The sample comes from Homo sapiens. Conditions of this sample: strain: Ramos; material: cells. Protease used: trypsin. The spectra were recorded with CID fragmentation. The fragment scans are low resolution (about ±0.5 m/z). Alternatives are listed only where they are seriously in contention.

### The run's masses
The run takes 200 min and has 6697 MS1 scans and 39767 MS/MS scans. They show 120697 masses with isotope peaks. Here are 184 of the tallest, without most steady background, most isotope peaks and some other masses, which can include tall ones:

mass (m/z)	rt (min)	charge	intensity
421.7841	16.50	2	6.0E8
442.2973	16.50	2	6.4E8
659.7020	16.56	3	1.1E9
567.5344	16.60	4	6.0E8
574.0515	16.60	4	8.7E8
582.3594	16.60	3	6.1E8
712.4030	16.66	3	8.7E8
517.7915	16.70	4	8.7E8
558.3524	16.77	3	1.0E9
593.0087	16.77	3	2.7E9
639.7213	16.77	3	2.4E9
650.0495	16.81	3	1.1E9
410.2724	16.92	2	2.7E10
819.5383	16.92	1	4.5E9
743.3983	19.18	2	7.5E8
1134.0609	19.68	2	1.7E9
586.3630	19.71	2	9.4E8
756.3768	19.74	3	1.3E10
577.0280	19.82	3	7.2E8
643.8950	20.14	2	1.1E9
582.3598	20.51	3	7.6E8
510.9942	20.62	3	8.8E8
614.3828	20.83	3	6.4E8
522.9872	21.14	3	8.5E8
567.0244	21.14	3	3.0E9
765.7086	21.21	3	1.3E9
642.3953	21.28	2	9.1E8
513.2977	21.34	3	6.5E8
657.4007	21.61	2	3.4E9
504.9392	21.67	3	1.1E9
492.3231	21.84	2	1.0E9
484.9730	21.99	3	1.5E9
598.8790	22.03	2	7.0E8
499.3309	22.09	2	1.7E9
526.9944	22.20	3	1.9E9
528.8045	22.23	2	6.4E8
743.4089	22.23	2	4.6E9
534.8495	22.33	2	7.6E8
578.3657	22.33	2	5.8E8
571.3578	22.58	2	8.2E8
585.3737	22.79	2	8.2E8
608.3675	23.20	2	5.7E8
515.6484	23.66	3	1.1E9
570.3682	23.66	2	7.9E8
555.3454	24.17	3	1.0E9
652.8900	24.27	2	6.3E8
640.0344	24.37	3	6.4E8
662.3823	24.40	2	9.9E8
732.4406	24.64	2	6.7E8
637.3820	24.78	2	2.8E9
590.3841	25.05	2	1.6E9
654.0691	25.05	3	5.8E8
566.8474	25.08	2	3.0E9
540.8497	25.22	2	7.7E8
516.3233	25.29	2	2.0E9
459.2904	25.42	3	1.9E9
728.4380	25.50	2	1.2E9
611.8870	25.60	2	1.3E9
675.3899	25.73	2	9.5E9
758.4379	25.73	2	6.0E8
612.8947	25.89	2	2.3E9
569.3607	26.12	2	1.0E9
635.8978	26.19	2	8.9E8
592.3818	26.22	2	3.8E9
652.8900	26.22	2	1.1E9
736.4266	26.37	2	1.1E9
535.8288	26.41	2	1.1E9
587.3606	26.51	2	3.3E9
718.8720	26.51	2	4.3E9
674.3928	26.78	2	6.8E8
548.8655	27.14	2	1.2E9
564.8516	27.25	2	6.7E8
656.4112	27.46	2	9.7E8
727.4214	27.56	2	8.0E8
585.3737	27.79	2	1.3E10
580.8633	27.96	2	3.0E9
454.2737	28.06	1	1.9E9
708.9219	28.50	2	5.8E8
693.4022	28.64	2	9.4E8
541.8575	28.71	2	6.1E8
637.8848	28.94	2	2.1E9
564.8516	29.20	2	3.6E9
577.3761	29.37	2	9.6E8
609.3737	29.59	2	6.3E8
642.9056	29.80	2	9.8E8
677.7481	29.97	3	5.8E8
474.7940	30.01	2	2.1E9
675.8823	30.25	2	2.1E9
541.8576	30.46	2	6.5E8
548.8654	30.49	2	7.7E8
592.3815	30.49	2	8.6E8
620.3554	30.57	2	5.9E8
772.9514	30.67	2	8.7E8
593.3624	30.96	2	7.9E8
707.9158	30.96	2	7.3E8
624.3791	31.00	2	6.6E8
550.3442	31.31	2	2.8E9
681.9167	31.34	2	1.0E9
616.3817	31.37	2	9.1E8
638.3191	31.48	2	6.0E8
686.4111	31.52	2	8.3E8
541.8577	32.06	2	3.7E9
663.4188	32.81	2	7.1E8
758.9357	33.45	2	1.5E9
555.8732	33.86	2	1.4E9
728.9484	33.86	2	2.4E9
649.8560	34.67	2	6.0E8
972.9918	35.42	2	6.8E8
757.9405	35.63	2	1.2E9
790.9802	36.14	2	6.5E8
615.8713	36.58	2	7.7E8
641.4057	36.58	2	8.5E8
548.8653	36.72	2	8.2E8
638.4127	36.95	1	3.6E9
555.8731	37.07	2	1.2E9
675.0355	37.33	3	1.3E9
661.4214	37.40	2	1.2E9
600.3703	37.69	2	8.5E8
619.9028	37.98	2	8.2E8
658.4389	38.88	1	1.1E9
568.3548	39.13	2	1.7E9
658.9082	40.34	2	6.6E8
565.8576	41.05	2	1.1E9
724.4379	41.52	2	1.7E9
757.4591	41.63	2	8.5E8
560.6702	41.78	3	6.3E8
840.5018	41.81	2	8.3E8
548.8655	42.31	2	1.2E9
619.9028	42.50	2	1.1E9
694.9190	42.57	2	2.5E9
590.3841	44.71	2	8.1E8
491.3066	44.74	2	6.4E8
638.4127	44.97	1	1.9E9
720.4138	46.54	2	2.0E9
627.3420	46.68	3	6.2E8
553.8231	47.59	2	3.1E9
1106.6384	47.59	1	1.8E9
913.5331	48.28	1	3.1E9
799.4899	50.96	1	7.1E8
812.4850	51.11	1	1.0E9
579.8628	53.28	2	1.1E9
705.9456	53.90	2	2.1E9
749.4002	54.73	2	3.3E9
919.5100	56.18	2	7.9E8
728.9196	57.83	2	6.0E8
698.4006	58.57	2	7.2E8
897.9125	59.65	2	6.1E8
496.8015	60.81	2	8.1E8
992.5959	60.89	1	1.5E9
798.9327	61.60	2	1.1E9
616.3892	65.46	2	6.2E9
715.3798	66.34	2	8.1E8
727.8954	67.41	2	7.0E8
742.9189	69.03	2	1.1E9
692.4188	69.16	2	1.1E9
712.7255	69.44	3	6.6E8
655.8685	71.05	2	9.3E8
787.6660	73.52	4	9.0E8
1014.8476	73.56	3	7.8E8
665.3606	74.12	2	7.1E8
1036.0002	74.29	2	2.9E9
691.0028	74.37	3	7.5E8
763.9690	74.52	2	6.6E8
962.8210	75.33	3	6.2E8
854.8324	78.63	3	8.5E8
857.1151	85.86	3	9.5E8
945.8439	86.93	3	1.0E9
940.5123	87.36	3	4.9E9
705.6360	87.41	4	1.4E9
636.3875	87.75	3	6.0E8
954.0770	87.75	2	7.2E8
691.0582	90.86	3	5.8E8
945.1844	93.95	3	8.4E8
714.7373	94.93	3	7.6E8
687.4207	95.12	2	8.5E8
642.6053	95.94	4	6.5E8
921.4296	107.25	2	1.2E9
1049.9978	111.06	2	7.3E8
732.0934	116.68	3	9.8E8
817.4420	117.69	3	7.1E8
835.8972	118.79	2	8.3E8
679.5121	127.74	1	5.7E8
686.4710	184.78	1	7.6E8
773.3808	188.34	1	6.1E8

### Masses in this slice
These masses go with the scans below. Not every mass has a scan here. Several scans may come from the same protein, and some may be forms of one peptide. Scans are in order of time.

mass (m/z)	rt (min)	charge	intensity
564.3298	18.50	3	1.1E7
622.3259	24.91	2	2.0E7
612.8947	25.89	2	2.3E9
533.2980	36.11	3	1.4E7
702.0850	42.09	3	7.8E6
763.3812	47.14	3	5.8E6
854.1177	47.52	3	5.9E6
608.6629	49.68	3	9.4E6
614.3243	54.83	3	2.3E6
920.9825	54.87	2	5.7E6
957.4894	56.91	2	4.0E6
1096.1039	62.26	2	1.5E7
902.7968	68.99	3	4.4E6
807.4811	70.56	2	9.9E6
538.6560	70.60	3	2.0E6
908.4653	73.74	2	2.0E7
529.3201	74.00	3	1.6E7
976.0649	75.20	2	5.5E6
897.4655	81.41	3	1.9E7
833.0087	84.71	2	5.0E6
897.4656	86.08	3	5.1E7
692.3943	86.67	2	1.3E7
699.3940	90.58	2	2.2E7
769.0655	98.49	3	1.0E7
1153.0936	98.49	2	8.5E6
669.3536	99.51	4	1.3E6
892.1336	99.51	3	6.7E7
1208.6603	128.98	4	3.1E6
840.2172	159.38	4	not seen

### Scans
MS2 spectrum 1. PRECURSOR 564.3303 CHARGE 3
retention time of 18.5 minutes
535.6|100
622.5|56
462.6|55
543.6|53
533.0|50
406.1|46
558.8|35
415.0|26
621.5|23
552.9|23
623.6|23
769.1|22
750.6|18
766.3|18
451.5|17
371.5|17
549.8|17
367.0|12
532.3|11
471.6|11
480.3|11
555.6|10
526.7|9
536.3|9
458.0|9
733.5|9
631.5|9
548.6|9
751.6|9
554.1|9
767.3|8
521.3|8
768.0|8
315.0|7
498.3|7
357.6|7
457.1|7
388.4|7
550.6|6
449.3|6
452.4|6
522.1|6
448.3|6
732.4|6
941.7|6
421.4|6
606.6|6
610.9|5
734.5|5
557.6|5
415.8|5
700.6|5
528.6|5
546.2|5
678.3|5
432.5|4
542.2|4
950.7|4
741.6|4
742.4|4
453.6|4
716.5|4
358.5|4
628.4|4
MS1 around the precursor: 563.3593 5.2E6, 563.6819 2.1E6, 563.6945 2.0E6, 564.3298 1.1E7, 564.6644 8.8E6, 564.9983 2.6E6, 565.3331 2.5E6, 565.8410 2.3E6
Best hit: (tmtpro)-EHGLSIQGNK(tmtpro) 99%
Source protein: E3 ubiquitin-protein ligase RAD18 (RAD18, Q9NS91)
Fragment annotation:
y1: 451.5
y3: 622.5
y4: 750.6
y5^2: 432.5
y6: 950.7
y7^2: 532.3
b3: 628.4
b4: 741.6
b4^2: 371.5
b5^2: 415.0
b6: 941.7
b6^2: 471.6
b7^2: 535.6
y4-NH3: 733.5
b5-H2O^2: 406.1
b6-H2O^2: 462.6
a2: 543.6
p-H2O^3: 558.8
y1+i: 452.4
y3+i: 623.6
y4-NH3+i: 734.5
y4+i: 751.6

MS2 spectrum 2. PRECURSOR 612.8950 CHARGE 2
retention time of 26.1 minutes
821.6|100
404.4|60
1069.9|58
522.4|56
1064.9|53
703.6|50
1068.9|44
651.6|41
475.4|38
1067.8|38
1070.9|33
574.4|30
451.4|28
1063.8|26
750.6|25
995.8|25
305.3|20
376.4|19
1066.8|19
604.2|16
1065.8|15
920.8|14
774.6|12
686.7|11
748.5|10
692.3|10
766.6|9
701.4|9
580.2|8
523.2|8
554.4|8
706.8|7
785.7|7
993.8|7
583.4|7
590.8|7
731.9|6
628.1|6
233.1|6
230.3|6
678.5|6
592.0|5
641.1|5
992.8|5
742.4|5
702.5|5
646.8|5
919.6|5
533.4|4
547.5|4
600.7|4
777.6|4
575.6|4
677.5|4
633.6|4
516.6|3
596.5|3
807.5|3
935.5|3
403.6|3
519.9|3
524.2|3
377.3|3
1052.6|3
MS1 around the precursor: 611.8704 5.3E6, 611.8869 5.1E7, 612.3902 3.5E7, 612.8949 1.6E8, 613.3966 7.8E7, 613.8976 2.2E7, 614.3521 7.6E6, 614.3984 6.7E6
Best hit: none found

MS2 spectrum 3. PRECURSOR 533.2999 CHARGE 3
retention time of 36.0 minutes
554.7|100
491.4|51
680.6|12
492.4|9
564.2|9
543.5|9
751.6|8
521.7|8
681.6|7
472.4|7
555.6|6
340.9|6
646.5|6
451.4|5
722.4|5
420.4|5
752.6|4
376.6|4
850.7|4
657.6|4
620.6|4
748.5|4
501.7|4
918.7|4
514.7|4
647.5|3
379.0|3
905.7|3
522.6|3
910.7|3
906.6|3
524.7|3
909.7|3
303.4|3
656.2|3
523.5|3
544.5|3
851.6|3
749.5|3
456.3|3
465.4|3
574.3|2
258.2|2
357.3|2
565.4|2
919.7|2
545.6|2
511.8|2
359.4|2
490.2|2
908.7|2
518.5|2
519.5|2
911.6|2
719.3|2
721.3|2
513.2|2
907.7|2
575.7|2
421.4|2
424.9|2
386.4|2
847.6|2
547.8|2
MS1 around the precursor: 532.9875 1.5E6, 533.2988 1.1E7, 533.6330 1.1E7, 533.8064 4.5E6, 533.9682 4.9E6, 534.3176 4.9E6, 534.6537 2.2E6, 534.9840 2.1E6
Best hit: (tmtpro)-ADPC(cam)VAHALALR 99%
Source protein: Leukocyte receptor cluster member 8 (LENG8, Q96PV6)
Fragment annotation:
y3: 359.4
y4: 472.4
y5: 543.5
y6: 680.6
y6^2: 340.9
y7: 751.6
y8: 850.7
y10^2: 554.7
b2: 491.4
b4: 748.5
b5: 847.6
b8^2: 564.2
b2+i: 492.4
y5+i: 544.5
y6+i: 681.6
y7+i: 752.6
y8+i: 851.6

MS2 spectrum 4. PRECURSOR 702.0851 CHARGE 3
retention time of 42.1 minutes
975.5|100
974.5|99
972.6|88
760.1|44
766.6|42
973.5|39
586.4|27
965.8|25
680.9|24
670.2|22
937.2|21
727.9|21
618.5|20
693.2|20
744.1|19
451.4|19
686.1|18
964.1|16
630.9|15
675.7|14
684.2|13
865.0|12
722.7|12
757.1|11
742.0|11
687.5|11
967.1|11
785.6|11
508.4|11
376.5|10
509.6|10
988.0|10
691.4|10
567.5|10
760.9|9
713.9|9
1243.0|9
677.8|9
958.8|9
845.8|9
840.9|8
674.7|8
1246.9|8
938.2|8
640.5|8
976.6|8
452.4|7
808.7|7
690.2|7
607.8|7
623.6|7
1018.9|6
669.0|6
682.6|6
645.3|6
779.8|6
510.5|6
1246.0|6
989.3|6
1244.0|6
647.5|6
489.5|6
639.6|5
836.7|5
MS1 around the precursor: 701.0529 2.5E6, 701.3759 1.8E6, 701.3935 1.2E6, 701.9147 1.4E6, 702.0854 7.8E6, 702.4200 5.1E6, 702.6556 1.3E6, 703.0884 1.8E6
Best hit: (tmtpro)-AIEVQIQK(tmtpro)PQEGR 99%
Source protein: Histone-lysine N-methyltransferase SETDB2 (SETDB2, Q96T68)
Fragment annotation:
y5: 586.4
y10^2: 744.1
y12^2: 865.0
b3: 618.5
b6: 958.8
b8^2: 760.1
b11^2: 937.2
b12^2: 965.8

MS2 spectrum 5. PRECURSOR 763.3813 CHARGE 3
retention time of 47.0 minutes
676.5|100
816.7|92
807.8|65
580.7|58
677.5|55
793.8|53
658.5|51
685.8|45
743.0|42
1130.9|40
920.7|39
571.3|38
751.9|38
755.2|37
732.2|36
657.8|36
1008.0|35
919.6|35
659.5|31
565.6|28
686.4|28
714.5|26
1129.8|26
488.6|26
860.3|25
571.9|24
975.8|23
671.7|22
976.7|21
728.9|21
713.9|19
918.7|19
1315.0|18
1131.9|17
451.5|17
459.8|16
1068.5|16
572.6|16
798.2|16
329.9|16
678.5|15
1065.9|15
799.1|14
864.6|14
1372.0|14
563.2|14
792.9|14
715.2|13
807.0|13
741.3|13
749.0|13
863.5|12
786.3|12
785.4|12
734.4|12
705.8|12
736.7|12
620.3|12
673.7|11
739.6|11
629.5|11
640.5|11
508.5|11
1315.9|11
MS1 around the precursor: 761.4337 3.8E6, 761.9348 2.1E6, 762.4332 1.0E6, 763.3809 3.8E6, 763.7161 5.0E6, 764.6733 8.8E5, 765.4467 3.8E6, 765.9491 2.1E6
Best hit: (tmtpro)-EHSPYGPSPLGWPSSETR 99%
Source protein: Isoform 6 of Melanoma inhibitory activity protein 2 (MIA2, Q96PC5-7) (or a close relative)
Fragment annotation:
y6: 676.5
y8: 919.6
y10: 1129.8
y10^2: 565.6
y12^2: 657.8
b2: 571.3
b3: 658.5
b3^2: 329.9
b5: 918.7
b5^2: 459.8
b6: 975.8
b6^2: 488.6
b8^2: 580.7
b10^2: 685.8
b11^2: 713.9
b3-H2O: 640.5
b12-H2O^2: 798.2
b12^2 or y15-H2O^2: 807.0
y6+i: 677.5

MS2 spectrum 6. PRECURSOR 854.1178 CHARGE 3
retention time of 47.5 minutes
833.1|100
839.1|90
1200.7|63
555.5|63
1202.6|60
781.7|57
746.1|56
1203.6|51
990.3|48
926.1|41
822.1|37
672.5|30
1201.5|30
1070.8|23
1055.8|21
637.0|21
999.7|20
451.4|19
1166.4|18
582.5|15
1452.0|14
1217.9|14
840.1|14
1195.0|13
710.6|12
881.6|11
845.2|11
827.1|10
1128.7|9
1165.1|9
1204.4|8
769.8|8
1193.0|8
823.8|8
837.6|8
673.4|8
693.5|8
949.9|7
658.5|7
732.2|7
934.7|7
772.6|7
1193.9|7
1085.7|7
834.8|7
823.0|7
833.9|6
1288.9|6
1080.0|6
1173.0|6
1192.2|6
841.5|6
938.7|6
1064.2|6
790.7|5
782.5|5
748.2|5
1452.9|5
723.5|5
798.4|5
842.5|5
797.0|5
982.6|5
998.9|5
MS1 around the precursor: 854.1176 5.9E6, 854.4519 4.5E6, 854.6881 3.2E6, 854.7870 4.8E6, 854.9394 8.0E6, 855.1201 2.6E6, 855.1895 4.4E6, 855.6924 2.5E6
Best hit: (tmtpro)-EK(tmtpro)QDYAFAC(cam)EQMK(tmtpro) 99%
Source protein: Leukocyte receptor cluster member 8 (LENG8, Q96PV6)
Fragment annotation:
y1: 451.4
y2: 582.5
y3: 710.6
y5: 999.7
y6: 1070.8
y7: 1217.9
y8: 1288.9
y9: 1452.0
y12^2: 1064.2
b4^2: 555.5
b5^2: 637.0
b6^2: 672.5
b7^2: 746.1
b8^2: 781.7
b10^2: 926.1
b11^2: 990.3
b12^2: 1055.8
y3-NH3: 693.5
y5-NH3: 982.6
b8-H2O^2: 772.6
y9+i: 1452.9

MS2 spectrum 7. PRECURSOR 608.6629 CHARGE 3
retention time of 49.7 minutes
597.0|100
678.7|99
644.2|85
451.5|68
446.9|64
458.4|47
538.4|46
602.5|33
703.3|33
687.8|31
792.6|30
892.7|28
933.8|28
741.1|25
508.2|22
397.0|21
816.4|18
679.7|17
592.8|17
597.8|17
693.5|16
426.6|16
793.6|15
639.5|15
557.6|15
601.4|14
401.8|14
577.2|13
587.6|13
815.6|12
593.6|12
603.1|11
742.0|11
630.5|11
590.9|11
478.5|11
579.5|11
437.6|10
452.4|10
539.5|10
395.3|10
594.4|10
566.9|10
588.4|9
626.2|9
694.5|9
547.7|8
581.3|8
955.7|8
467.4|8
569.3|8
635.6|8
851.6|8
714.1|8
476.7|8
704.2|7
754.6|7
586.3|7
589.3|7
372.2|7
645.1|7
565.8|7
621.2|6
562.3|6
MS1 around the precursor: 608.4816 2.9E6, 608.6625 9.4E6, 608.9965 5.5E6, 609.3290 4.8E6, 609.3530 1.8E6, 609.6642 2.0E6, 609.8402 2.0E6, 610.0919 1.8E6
Best hit: (tmtpro)-ASVMVYDDTSK(tmtpro) 99%
Source protein: Ena/VASP-like protein (EVL, Q9UI08)
Fragment annotation:
y1: 451.5
y2: 538.4
y3: 639.5
y4: 754.6
b3: 562.3
b4: 693.5
b5: 792.6
b5^2: 397.0
b6: 955.7
b6^2: 478.5
b9^2: 644.2
b10^2: 687.8
y5-H2O: 851.6
b10-H2O^2: 678.7
y1+i: 452.4
y2+i: 539.5
b4+i: 694.5
b5+i: 793.6

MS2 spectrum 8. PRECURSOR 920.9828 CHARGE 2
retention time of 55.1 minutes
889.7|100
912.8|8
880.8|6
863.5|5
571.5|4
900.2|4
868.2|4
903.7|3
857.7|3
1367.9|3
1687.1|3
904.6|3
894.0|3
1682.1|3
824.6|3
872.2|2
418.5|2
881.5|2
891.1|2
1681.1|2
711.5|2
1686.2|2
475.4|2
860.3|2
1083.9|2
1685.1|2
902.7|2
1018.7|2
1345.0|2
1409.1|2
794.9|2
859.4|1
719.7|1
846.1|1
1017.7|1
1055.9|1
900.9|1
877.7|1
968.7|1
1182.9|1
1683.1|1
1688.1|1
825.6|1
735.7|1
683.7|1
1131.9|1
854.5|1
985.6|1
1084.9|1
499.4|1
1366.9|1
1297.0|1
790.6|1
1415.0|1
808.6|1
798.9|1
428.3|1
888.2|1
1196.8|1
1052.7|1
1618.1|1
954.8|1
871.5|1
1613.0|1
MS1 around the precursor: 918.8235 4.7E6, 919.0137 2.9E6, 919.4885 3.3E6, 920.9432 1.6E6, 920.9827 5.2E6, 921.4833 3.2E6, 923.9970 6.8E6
Best hit: (tmtpro)-ENYLGNSLM(ox)APVGR 90%
Source protein: Multiple myeloma tumor-associated protein 2 (MMTAG2, Q9BU76)
Fragment annotation:
b3: 711.5
b4: 824.6
b5: 881.5
b5-H2O: 863.5
b4+i: 825.6

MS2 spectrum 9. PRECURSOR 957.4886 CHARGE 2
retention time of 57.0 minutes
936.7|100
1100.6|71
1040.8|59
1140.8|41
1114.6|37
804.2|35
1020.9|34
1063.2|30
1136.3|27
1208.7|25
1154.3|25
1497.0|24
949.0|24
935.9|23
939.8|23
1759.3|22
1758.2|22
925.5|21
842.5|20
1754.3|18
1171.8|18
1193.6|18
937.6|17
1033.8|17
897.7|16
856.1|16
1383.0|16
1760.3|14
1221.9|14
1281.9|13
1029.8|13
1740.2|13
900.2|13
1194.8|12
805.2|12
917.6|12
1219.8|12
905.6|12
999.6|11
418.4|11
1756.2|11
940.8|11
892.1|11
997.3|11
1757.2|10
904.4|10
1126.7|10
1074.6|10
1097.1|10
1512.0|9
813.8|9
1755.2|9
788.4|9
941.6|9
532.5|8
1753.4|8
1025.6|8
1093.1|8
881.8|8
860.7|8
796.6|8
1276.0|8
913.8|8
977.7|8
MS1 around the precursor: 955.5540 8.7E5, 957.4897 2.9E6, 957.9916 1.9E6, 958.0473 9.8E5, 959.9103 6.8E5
Best hit: (tmtpro)-LNTSGQQWYEVER 90%
Source protein: Copine-3 (CPNE3, O75131)
Fragment annotation:
b1: 418.4
b6: 905.6
b2 or y4: 532.5

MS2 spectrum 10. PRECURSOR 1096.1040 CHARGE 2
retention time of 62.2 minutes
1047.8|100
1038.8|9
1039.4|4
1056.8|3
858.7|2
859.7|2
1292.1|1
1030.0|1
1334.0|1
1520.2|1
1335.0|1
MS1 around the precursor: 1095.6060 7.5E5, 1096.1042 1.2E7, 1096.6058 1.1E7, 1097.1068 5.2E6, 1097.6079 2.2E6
Best hit: (tmtpro)-S(ph)NSVEK(tmtpro)PVSSILSR 25%; else (tmtpro)-SNS(ph)VEK(tmtpro)PVSSILSR 25%
Source protein: Ena/VASP-like protein (EVL, Q9UI08), if the peptide is right
Fragment annotation (top candidate):
y8: 858.7

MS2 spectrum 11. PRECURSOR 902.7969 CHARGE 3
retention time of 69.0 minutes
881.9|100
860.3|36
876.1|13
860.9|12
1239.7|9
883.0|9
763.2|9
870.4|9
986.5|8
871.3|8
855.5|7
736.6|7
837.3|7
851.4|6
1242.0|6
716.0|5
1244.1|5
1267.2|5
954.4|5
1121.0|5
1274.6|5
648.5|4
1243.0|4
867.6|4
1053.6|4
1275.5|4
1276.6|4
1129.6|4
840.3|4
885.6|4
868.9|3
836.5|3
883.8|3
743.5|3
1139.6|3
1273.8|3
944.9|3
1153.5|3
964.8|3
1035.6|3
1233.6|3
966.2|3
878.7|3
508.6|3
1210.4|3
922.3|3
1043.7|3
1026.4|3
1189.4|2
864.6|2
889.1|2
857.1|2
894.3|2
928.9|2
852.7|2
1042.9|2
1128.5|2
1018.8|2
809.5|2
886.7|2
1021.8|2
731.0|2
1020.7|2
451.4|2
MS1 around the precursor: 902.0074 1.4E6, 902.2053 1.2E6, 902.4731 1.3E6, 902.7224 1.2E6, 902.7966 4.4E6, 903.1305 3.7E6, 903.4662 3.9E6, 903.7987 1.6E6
Best hit: (tmtpro)-M(ox)K(tmtpro)PAGSVNDM(ox)ALDAFDLDR 90%
Source protein: Ena/VASP-like protein (EVL, Q9UI08)
Fragment annotation:
y7: 851.4
b9^2: 763.2

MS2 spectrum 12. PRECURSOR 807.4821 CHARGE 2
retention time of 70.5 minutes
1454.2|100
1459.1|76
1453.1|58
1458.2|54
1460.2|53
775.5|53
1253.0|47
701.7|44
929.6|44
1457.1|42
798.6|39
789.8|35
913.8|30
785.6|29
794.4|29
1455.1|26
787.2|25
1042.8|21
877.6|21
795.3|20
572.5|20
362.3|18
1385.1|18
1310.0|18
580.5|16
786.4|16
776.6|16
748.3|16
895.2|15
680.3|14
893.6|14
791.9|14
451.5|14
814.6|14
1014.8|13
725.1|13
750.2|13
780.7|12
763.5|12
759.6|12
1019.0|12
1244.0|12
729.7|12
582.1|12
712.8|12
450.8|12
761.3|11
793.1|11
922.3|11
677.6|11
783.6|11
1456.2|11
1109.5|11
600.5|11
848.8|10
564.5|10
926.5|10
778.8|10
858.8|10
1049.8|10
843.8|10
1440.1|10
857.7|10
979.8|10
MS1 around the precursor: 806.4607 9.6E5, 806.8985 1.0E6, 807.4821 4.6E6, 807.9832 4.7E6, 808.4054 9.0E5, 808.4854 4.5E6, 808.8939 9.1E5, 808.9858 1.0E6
Best hit: (tmtpro)-GPLEVTLTQPVR 99%
Source protein: Pleckstrin homology domain-containing family H member 3 (PLEKHH3, Q7Z736)
Fragment annotation:
y5: 600.5
y7: 814.6
y8: 913.8
y9: 1042.8
y11: 1253.0
b1: 362.3
b3: 572.5
b4: 701.7
b7: 1014.8
b9: 1244.0
b11: 1440.1
p-H2O^2: 798.6

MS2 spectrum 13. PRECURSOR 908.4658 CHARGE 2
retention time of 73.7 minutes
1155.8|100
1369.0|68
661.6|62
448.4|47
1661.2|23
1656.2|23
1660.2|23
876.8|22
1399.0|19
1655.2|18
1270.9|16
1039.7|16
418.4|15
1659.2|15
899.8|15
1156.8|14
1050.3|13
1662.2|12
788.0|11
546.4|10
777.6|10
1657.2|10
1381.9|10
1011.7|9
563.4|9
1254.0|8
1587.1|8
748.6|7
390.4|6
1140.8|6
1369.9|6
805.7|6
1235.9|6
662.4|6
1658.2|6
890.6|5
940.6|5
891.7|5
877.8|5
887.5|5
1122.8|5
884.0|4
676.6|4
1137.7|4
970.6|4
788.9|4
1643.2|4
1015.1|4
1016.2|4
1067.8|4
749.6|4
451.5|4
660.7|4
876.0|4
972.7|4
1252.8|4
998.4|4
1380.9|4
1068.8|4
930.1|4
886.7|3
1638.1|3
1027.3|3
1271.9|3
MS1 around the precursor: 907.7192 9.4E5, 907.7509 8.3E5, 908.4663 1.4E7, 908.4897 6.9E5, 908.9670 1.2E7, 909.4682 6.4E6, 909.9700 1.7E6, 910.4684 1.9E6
Best hit: (tmtpro)-LQDGSAYTIDWSR 99%
Source protein: Leukocyte receptor cluster member 8 (LENG8, Q96PV6)
Fragment annotation:
y3: 448.4
y4: 563.4
y5: 676.6
y6: 777.6
y7: 940.6
y8: 1011.7
y10: 1155.8
y11: 1270.9
y12: 1399.0
b1: 418.4
b3: 661.6
b5: 805.7
b6: 876.8
b7: 1039.7
b8: 1140.8
b9: 1254.0
b10: 1369.0
y10-H2O: 1137.7
y11-H2O: 1252.8
y12-H2O: 1380.9
y12-NH3: 1381.9
b8-H2O: 1122.8
b9-H2O: 1235.9
a1: 390.4
b2 or y4-NH3: 546.4
p-H2O^2: 899.8
b6+i: 877.8
y10+i: 1156.8
y11+i: 1271.9
b10+i: 1369.9

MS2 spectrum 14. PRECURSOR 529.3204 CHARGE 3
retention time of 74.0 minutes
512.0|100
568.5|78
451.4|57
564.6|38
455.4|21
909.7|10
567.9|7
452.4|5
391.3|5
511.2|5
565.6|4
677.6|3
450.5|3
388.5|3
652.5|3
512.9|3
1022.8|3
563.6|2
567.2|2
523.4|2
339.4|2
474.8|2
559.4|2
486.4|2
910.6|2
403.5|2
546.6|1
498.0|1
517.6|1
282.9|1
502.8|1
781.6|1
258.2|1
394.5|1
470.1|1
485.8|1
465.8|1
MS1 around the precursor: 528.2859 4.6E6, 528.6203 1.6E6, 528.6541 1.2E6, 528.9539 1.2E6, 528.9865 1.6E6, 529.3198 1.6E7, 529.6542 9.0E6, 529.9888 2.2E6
Best hit: (tmtpro)-FAEEQLLK(tmtpro) 99%
Source protein: G patch domain-containing protein 4 (GPATCH4, Q5T3I0)
Fragment annotation:
y1: 451.4
y2: 564.6
y3: 677.6
y3^2: 339.4
y7^2: 567.9
b3: 652.5
b4^2: 391.3
b5: 909.7
b5^2: 455.4
b6: 1022.8
b6^2: 512.0
y2+i: 565.6
b5+i: 910.6

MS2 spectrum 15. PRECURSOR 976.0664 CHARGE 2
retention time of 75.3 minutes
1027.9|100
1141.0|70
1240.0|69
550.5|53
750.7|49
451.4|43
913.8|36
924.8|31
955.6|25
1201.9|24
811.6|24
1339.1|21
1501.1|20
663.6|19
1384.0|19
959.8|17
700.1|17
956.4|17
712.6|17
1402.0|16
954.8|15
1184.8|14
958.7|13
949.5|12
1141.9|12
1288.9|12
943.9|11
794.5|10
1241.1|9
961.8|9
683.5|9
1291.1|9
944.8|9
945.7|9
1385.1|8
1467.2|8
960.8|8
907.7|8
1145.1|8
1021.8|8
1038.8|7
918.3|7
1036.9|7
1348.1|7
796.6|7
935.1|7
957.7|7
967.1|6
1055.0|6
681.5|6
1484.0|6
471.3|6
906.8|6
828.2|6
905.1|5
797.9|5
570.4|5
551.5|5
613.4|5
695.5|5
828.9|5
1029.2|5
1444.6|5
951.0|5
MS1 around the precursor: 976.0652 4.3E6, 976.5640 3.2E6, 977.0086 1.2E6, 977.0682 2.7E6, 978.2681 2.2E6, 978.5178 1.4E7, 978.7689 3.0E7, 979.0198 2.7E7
Best hit: LQDQQVVINYSIVK(tmtpro) 99%
Source protein: Ena/VASP-like protein (EVL, Q9UI08)
Fragment annotation:
y1: 451.4
y2: 550.5
y3: 663.6
y4: 750.7
y5: 913.8
y6: 1027.9
y7: 1141.0
y8: 1240.0
y9: 1339.1
y10: 1467.2
b5: 613.4
b6: 712.6
b7: 811.6
b8: 924.8
b9: 1038.8
b10: 1201.9
b11: 1288.9
b12: 1402.0
b13: 1501.1
b6-NH3: 695.5
b7-NH3: 794.5
b8-H2O: 906.8
b8-NH3: 907.7
b9-NH3: 1021.8
b10-NH3: 1184.8
b12-H2O: 1384.0
b13-NH3: 1484.0
y2+i: 551.5
y7+i: 1141.9
y8+i: 1241.1
b12-H2O+i: 1385.1

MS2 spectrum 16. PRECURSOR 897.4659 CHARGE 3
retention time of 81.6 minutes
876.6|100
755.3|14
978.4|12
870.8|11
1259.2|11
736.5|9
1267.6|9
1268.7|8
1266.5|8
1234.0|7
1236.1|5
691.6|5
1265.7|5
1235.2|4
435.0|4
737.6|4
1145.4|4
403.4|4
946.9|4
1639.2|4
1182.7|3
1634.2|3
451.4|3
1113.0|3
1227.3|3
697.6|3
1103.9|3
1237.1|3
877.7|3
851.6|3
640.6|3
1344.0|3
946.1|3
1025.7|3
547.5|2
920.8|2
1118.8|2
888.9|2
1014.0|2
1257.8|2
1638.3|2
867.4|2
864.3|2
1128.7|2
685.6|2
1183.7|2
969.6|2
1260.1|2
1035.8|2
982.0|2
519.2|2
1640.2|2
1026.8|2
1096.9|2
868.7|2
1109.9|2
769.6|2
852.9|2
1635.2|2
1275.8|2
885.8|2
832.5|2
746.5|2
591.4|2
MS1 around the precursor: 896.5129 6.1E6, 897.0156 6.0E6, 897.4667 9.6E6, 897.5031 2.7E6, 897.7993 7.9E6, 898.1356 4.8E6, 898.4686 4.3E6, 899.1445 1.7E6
Best hit: (tmtpro)-MK(tmtpro)PAGSVNDM(ox)ALDAFDLDR 99%
Source protein: Ena/VASP-like protein (EVL, Q9UI08)
Fragment annotation:
y3: 403.4
y6: 736.5
y9: 1035.8
y10: 1182.7
b2^2: 435.0
b5^2: 547.5
b9^2: 755.3
b11^2: 864.3
b12^2: 920.8
b13^2: 978.4
y6+i: 737.6
y10+i: 1183.7

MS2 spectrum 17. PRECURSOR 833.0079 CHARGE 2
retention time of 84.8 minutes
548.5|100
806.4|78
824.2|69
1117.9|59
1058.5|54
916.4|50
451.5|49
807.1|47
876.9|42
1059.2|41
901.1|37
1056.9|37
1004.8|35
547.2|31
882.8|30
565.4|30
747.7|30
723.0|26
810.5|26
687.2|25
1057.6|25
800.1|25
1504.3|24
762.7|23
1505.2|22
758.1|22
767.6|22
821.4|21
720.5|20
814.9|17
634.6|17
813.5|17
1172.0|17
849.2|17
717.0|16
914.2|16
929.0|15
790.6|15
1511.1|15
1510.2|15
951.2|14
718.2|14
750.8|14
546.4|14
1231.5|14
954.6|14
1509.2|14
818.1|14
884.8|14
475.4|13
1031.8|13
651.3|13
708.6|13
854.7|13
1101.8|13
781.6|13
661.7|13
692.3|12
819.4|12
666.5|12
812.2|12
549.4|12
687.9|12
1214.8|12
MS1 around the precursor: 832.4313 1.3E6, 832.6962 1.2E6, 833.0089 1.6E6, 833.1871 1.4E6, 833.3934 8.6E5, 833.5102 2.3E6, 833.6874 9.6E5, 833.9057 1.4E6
Best hit: (tmtpro)-GLAESLELPK(tmtpro) 99%
Source protein: Fanconi anemia group E protein (FANCE, Q9HB96)
Fragment annotation:
y1: 451.5
y2: 548.5
y3: 661.7
y4: 790.6
b2: 475.4
b5: 762.7
b7: 1004.8
b8: 1117.9
b9: 1214.8
p-H2O^2: 824.2
y2+i: 549.4

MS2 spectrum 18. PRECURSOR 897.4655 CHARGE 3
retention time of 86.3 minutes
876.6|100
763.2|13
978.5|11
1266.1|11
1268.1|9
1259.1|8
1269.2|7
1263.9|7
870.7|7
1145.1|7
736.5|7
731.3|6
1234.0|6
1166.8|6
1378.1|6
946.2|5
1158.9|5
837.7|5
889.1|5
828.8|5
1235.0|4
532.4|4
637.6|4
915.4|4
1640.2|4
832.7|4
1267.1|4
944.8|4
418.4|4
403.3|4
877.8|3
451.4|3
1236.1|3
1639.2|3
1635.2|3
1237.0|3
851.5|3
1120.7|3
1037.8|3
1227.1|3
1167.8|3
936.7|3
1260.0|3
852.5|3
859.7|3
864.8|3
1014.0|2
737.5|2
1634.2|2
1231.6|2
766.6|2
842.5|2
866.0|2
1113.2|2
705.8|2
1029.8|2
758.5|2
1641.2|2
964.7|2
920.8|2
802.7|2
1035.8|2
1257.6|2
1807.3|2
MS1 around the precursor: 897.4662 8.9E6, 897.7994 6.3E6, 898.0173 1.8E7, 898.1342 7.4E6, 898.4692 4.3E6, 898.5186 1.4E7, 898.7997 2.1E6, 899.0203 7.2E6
The same precursor as scan 16, but 5 min later. A modification may sit on another residue here, which would move the fragments between the two sites. Recurring here: that scan's b13^2, y3 and y6.
Best hit: (tmtpro)-M(ox)K(tmtpro)PAGSVNDMALDAFDLDR 98%
Source protein: Ena/VASP-like protein (EVL, Q9UI08)
Fragment annotation:
y3: 403.3
y6: 736.5
y7: 851.5
b9^2: 763.2
b13^2: 978.5
y6+i: 737.5

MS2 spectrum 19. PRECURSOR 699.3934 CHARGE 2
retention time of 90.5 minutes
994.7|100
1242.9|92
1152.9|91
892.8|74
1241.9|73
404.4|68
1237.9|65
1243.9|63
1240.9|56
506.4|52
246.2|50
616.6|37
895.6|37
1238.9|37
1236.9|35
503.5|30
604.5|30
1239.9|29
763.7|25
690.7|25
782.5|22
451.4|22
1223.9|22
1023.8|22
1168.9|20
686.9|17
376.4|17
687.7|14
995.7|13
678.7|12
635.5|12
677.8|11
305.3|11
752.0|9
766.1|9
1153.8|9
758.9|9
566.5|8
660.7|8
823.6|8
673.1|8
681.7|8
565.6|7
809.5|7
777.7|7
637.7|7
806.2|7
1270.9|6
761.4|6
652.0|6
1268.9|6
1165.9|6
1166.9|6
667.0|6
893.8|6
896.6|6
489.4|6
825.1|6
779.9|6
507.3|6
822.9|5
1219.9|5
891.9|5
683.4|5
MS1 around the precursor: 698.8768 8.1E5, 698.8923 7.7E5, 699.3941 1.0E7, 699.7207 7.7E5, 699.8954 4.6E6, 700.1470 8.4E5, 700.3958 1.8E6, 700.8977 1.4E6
Best hit: (tmtpro)-VVLFEMEAR 99%
Source protein: Copine-3 (CPNE3, O75131)
Fragment annotation:
y2: 246.2
y4: 506.4
y5: 635.5
y6: 782.5
y7: 895.6
y8: 994.7
b1: 404.4
b2: 503.5
b3: 616.6
b4: 763.7
b5: 892.8
b6: 1023.8
b7: 1152.9
b8: 1223.9
y4-NH3: 489.4
a1: 376.4
p-H2O^2: 690.7
y4+i: 507.3
b5+i: 893.8
y7+i: 896.6
y8+i: 995.7
b7+i: 1153.8

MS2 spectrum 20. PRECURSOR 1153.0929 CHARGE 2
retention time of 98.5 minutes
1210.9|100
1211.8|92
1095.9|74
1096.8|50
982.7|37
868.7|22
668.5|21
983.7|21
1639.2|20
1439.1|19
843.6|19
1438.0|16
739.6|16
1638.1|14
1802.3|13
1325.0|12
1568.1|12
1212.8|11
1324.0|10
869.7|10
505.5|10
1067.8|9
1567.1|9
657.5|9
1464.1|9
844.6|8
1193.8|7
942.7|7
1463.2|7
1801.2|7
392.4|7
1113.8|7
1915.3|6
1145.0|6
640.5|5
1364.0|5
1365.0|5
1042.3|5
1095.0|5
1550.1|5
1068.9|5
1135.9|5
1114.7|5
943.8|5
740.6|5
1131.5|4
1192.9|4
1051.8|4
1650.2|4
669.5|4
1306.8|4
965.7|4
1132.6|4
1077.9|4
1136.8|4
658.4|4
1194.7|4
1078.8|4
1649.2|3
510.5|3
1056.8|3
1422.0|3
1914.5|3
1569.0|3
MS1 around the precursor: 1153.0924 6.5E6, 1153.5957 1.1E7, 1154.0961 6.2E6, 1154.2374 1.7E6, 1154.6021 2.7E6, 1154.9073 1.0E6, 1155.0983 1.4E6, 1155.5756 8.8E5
Best hit: (tmtpro)-SLYAENLPGNVGEFTAYR 99%
Source protein: Leukocyte receptor cluster member 8 (LENG8, Q96PV6)
Fragment annotation:
y4: 510.5
y5: 657.5
y7: 843.6
y8: 942.7
y9: 1056.8
y10: 1113.8
y11: 1210.9
y12: 1324.0
y13: 1438.0
y14: 1567.1
y15: 1638.1
y16: 1801.2
b2: 505.5
b3: 668.5
b4: 739.6
b5: 868.7
b6: 982.7
b7: 1095.9
b10: 1364.0
b11: 1463.2
b13: 1649.2
y11-NH3: 1193.8
y12-NH3: 1306.8
y14-NH3: 1550.1
b6-NH3: 965.7
b7-H2O: 1077.9
a7: 1067.8
y5+i: 658.4
b3+i: 669.5
b4+i: 740.6
y7+i: 844.6
b5+i: 869.7
y8+i: 943.8
b6+i: 983.7
b7+i: 1096.8
y10+i: 1114.7
y11-NH3+i: 1194.7
y11+i: 1211.8
b10+i: 1365.0
b13+i: 1650.2

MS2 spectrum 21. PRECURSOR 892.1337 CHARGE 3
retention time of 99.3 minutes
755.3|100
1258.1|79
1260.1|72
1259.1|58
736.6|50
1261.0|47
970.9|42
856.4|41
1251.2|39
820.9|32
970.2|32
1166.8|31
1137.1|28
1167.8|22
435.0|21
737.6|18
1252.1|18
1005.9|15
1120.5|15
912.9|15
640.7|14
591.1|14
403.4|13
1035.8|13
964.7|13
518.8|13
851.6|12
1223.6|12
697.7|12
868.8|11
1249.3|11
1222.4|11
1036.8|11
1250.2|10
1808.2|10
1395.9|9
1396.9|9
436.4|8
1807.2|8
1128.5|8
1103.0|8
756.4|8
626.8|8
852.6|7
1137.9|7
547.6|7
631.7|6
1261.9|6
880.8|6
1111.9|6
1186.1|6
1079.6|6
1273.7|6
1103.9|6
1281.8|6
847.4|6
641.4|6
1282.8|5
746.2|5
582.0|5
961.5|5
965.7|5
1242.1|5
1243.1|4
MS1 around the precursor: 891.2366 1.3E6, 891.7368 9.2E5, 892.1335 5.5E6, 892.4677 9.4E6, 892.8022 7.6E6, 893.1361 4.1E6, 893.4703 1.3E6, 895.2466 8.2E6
Against scan 18, this peptide measures about 16.00 Da lighter. Recurring here: scan 18's y3, y6 and y7. Moved by the same mass, divided by the ion's charge: that scan's b9^2 to 755.3, b13^2 to 970.2.
Best hit: (tmtpro)-MK(tmtpro)PAGSVNDMALDAFDLDR 99%
Source protein: Ena/VASP-like protein (EVL, Q9UI08)
Fragment annotation:
y3: 403.4
y6: 736.6
y7: 851.6
y8: 964.7
y9: 1035.8
y10: 1166.8
y11: 1281.8
y11^2: 641.4
y12: 1395.9
y18^2: 1120.5
b1: 436.4
b2: 868.8
b2^2: 435.0
b5^2: 547.6
b6^2: 591.1
b7^2: 640.7
b8^2: 697.7
b9^2: 755.3
b10^2: 820.9
b11^2: 856.4
b12^2: 912.9
b13^2: 970.2
b14^2: 1005.9
b15^2: 1079.6
b9-H2O^2: 746.2
b18-H2O^2: 1242.1
y17 or b12-NH3: 1807.2
y6+i: 737.6
y7+i: 852.6
y10+i: 1167.8
y11+i: 1282.8
y12+i: 1396.9

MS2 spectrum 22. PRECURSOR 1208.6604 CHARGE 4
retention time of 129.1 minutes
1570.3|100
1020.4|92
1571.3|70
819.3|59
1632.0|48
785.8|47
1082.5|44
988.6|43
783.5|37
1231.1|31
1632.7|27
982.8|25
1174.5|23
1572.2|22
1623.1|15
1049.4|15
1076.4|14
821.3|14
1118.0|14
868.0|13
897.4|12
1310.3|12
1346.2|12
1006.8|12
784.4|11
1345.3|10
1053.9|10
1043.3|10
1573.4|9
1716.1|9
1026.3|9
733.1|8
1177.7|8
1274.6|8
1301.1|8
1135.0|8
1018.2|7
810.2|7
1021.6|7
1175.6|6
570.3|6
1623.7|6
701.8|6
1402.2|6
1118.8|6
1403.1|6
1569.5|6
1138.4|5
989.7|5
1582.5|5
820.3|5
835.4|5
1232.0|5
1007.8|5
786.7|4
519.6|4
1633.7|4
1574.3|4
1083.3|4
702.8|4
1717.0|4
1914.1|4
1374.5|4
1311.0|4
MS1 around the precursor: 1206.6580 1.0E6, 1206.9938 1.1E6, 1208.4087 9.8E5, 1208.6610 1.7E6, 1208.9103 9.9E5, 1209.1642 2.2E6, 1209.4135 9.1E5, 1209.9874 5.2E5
Best hit: (tmtpro)-Q(deam)K(tmtpro)GDTPASATAPTEAAQIISAAGDTLSVPAPAVQPEESLK(tmtpro) 70%; else (tmtpro)-QK(tmtpro)GDTPASATAPTEAAQ(deam)IISAAGDTLSVPAPAVQPEESLK(tmtpro) 15%
Source protein: MICOS complex subunit MIC60 (IMMT, Q16891)
Fragment annotation (top candidate):
y6: 1006.8
y12^2: 785.8
y17^2: 1043.3
b5^2: 570.3
b11^2: 819.3
b12^2: 868.0
b14^2: 982.8
b16^2: 1053.9
b17^2: 1118.0
b18^2: 1174.5
b19^2: 1231.1
b20^2: 1274.6
b21^2: 1310.3
b22^2: 1346.2
b23^2: 1374.5
b27^2: 1582.5
b28^2: 1632.0
b30^2: 1716.1
b4-NH3: 1021.6
b28-H2O^2: 1623.1
y6-H2O or b25^3: 988.6
y6+i: 1007.8

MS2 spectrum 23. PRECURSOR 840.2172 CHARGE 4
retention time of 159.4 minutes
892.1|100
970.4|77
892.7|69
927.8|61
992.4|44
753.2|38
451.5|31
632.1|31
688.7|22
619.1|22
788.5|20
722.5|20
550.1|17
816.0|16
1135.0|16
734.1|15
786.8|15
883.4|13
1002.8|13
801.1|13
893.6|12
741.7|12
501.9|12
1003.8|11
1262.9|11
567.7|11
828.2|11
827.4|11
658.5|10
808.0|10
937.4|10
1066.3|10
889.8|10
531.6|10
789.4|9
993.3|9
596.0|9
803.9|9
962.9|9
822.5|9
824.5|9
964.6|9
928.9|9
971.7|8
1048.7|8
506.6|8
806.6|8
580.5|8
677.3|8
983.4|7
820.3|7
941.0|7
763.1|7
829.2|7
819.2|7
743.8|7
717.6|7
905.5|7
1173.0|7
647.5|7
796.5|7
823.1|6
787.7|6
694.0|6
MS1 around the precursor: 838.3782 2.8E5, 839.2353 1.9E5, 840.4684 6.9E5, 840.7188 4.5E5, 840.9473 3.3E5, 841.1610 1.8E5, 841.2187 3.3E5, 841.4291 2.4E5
Best hit: (tmtpro)-LLWGDIMELEAPLEESESQK(tmtpro)K(tmtpro) 99%
Source protein: ATP-dependent RNA helicase DDX50 (DDX50, Q9BQ39)
Fragment annotation:
y1: 451.5
y3^2: 506.6
y4^2: 550.1
y10^2: 892.1
y11^2: 927.8
y11^3: 619.1
y12^2: 992.4
y13^2: 1048.7
b2: 531.6
b3: 717.6
b5: 889.8
b6: 1002.8
b8: 1262.9
b8^2: 632.1
b10^2: 753.2
b11^2: 788.5
b16^2: 1066.3
y12-H2O^2: 983.4
b12-H2O^2: 828.2

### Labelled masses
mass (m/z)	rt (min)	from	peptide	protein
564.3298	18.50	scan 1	(tmtpro)-EHGLSIQGNK(tmtpro)	RAD18
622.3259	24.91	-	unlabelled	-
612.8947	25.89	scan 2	unlabelled	-
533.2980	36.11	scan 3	(tmtpro)-ADPC(cam)VAHALALR	LENG8
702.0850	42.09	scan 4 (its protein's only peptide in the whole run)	(tmtpro)-AIEVQIQK(tmtpro)PQEGR	SETDB2 (rests on one peptide)
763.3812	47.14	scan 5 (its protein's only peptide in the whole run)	(tmtpro)-EHSPYGPSPLGWPSSETR	MIA2 (or a close relative) (rests on one peptide)
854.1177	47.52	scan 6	(tmtpro)-EK(tmtpro)QDYAFAC(cam)EQMK(tmtpro)	LENG8
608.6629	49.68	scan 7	(tmtpro)-ASVMVYDDTSK(tmtpro)	EVL
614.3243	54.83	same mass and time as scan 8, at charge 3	(tmtpro)-ENYLGNSLM(ox)APVGR	MMTAG2
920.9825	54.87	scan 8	(tmtpro)-ENYLGNSLM(ox)APVGR	MMTAG2
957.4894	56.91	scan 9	(tmtpro)-LNTSGQQWYEVER	CPNE3
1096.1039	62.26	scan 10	(tmtpro)-S(ph)NSVEK(tmtpro)PVSSILSR (only a guess)	EVL, if the peptide is right
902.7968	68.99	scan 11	(tmtpro)-M(ox)K(tmtpro)PAGSVNDM(ox)ALDAFDLDR	EVL
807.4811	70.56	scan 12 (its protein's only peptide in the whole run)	(tmtpro)-GPLEVTLTQPVR	PLEKHH3 (rests on one peptide)
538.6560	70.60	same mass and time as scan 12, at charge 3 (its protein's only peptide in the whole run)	(tmtpro)-GPLEVTLTQPVR	PLEKHH3 (rests on one peptide)
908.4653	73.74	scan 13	(tmtpro)-LQDGSAYTIDWSR	LENG8
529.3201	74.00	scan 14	(tmtpro)-FAEEQLLK(tmtpro)	GPATCH4
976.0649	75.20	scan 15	LQDQQVVINYSIVK(tmtpro)	EVL
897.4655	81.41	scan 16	(tmtpro)-MK(tmtpro)PAGSVNDM(ox)ALDAFDLDR	EVL
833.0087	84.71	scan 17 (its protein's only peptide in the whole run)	(tmtpro)-GLAESLELPK(tmtpro)	FANCE (rests on one peptide)
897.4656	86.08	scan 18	(tmtpro)-M(ox)K(tmtpro)PAGSVNDMALDAFDLDR	EVL
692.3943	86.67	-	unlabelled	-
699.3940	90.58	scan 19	(tmtpro)-VVLFEMEAR	CPNE3
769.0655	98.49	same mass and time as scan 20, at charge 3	(tmtpro)-SLYAENLPGNVGEFTAYR	LENG8
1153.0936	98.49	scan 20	(tmtpro)-SLYAENLPGNVGEFTAYR	LENG8
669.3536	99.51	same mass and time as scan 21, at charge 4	(tmtpro)-MK(tmtpro)PAGSVNDMALDAFDLDR	EVL
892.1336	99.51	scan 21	(tmtpro)-MK(tmtpro)PAGSVNDMALDAFDLDR	EVL
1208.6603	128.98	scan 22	(tmtpro)-Q(deam)K(tmtpro)GDTPASATAPTEAAQIISAAGDTLSVPAPAVQPEESLK(tmtpro) (site uncertain)	IMMT
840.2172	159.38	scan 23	(tmtpro)-LLWGDIMELEAPLEESESQK(tmtpro)K(tmtpro)	DDX50

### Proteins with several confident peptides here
- Scans 3, 6, 13 and 20: 4 peptides of Leukocyte receptor cluster member 8 (LENG8, Q96PV6). These scans cover residues 325-337, 592-604, 649-666 and 692-703 of its 800 residues.
- Scans 7, 11, 15, 16, 18 and 21: 3 peptides of Ena/VASP-like protein (EVL, Q9UI08). These scans cover residues 11-21, 54-67 and 364-382 of its 416 residues. Scan 10 may belong here too.
- Scans 9 and 19: 2 peptides of Copine-3 (CPNE3, O75131). These scans cover residues 35-47 and 140-148 of its 537 residues.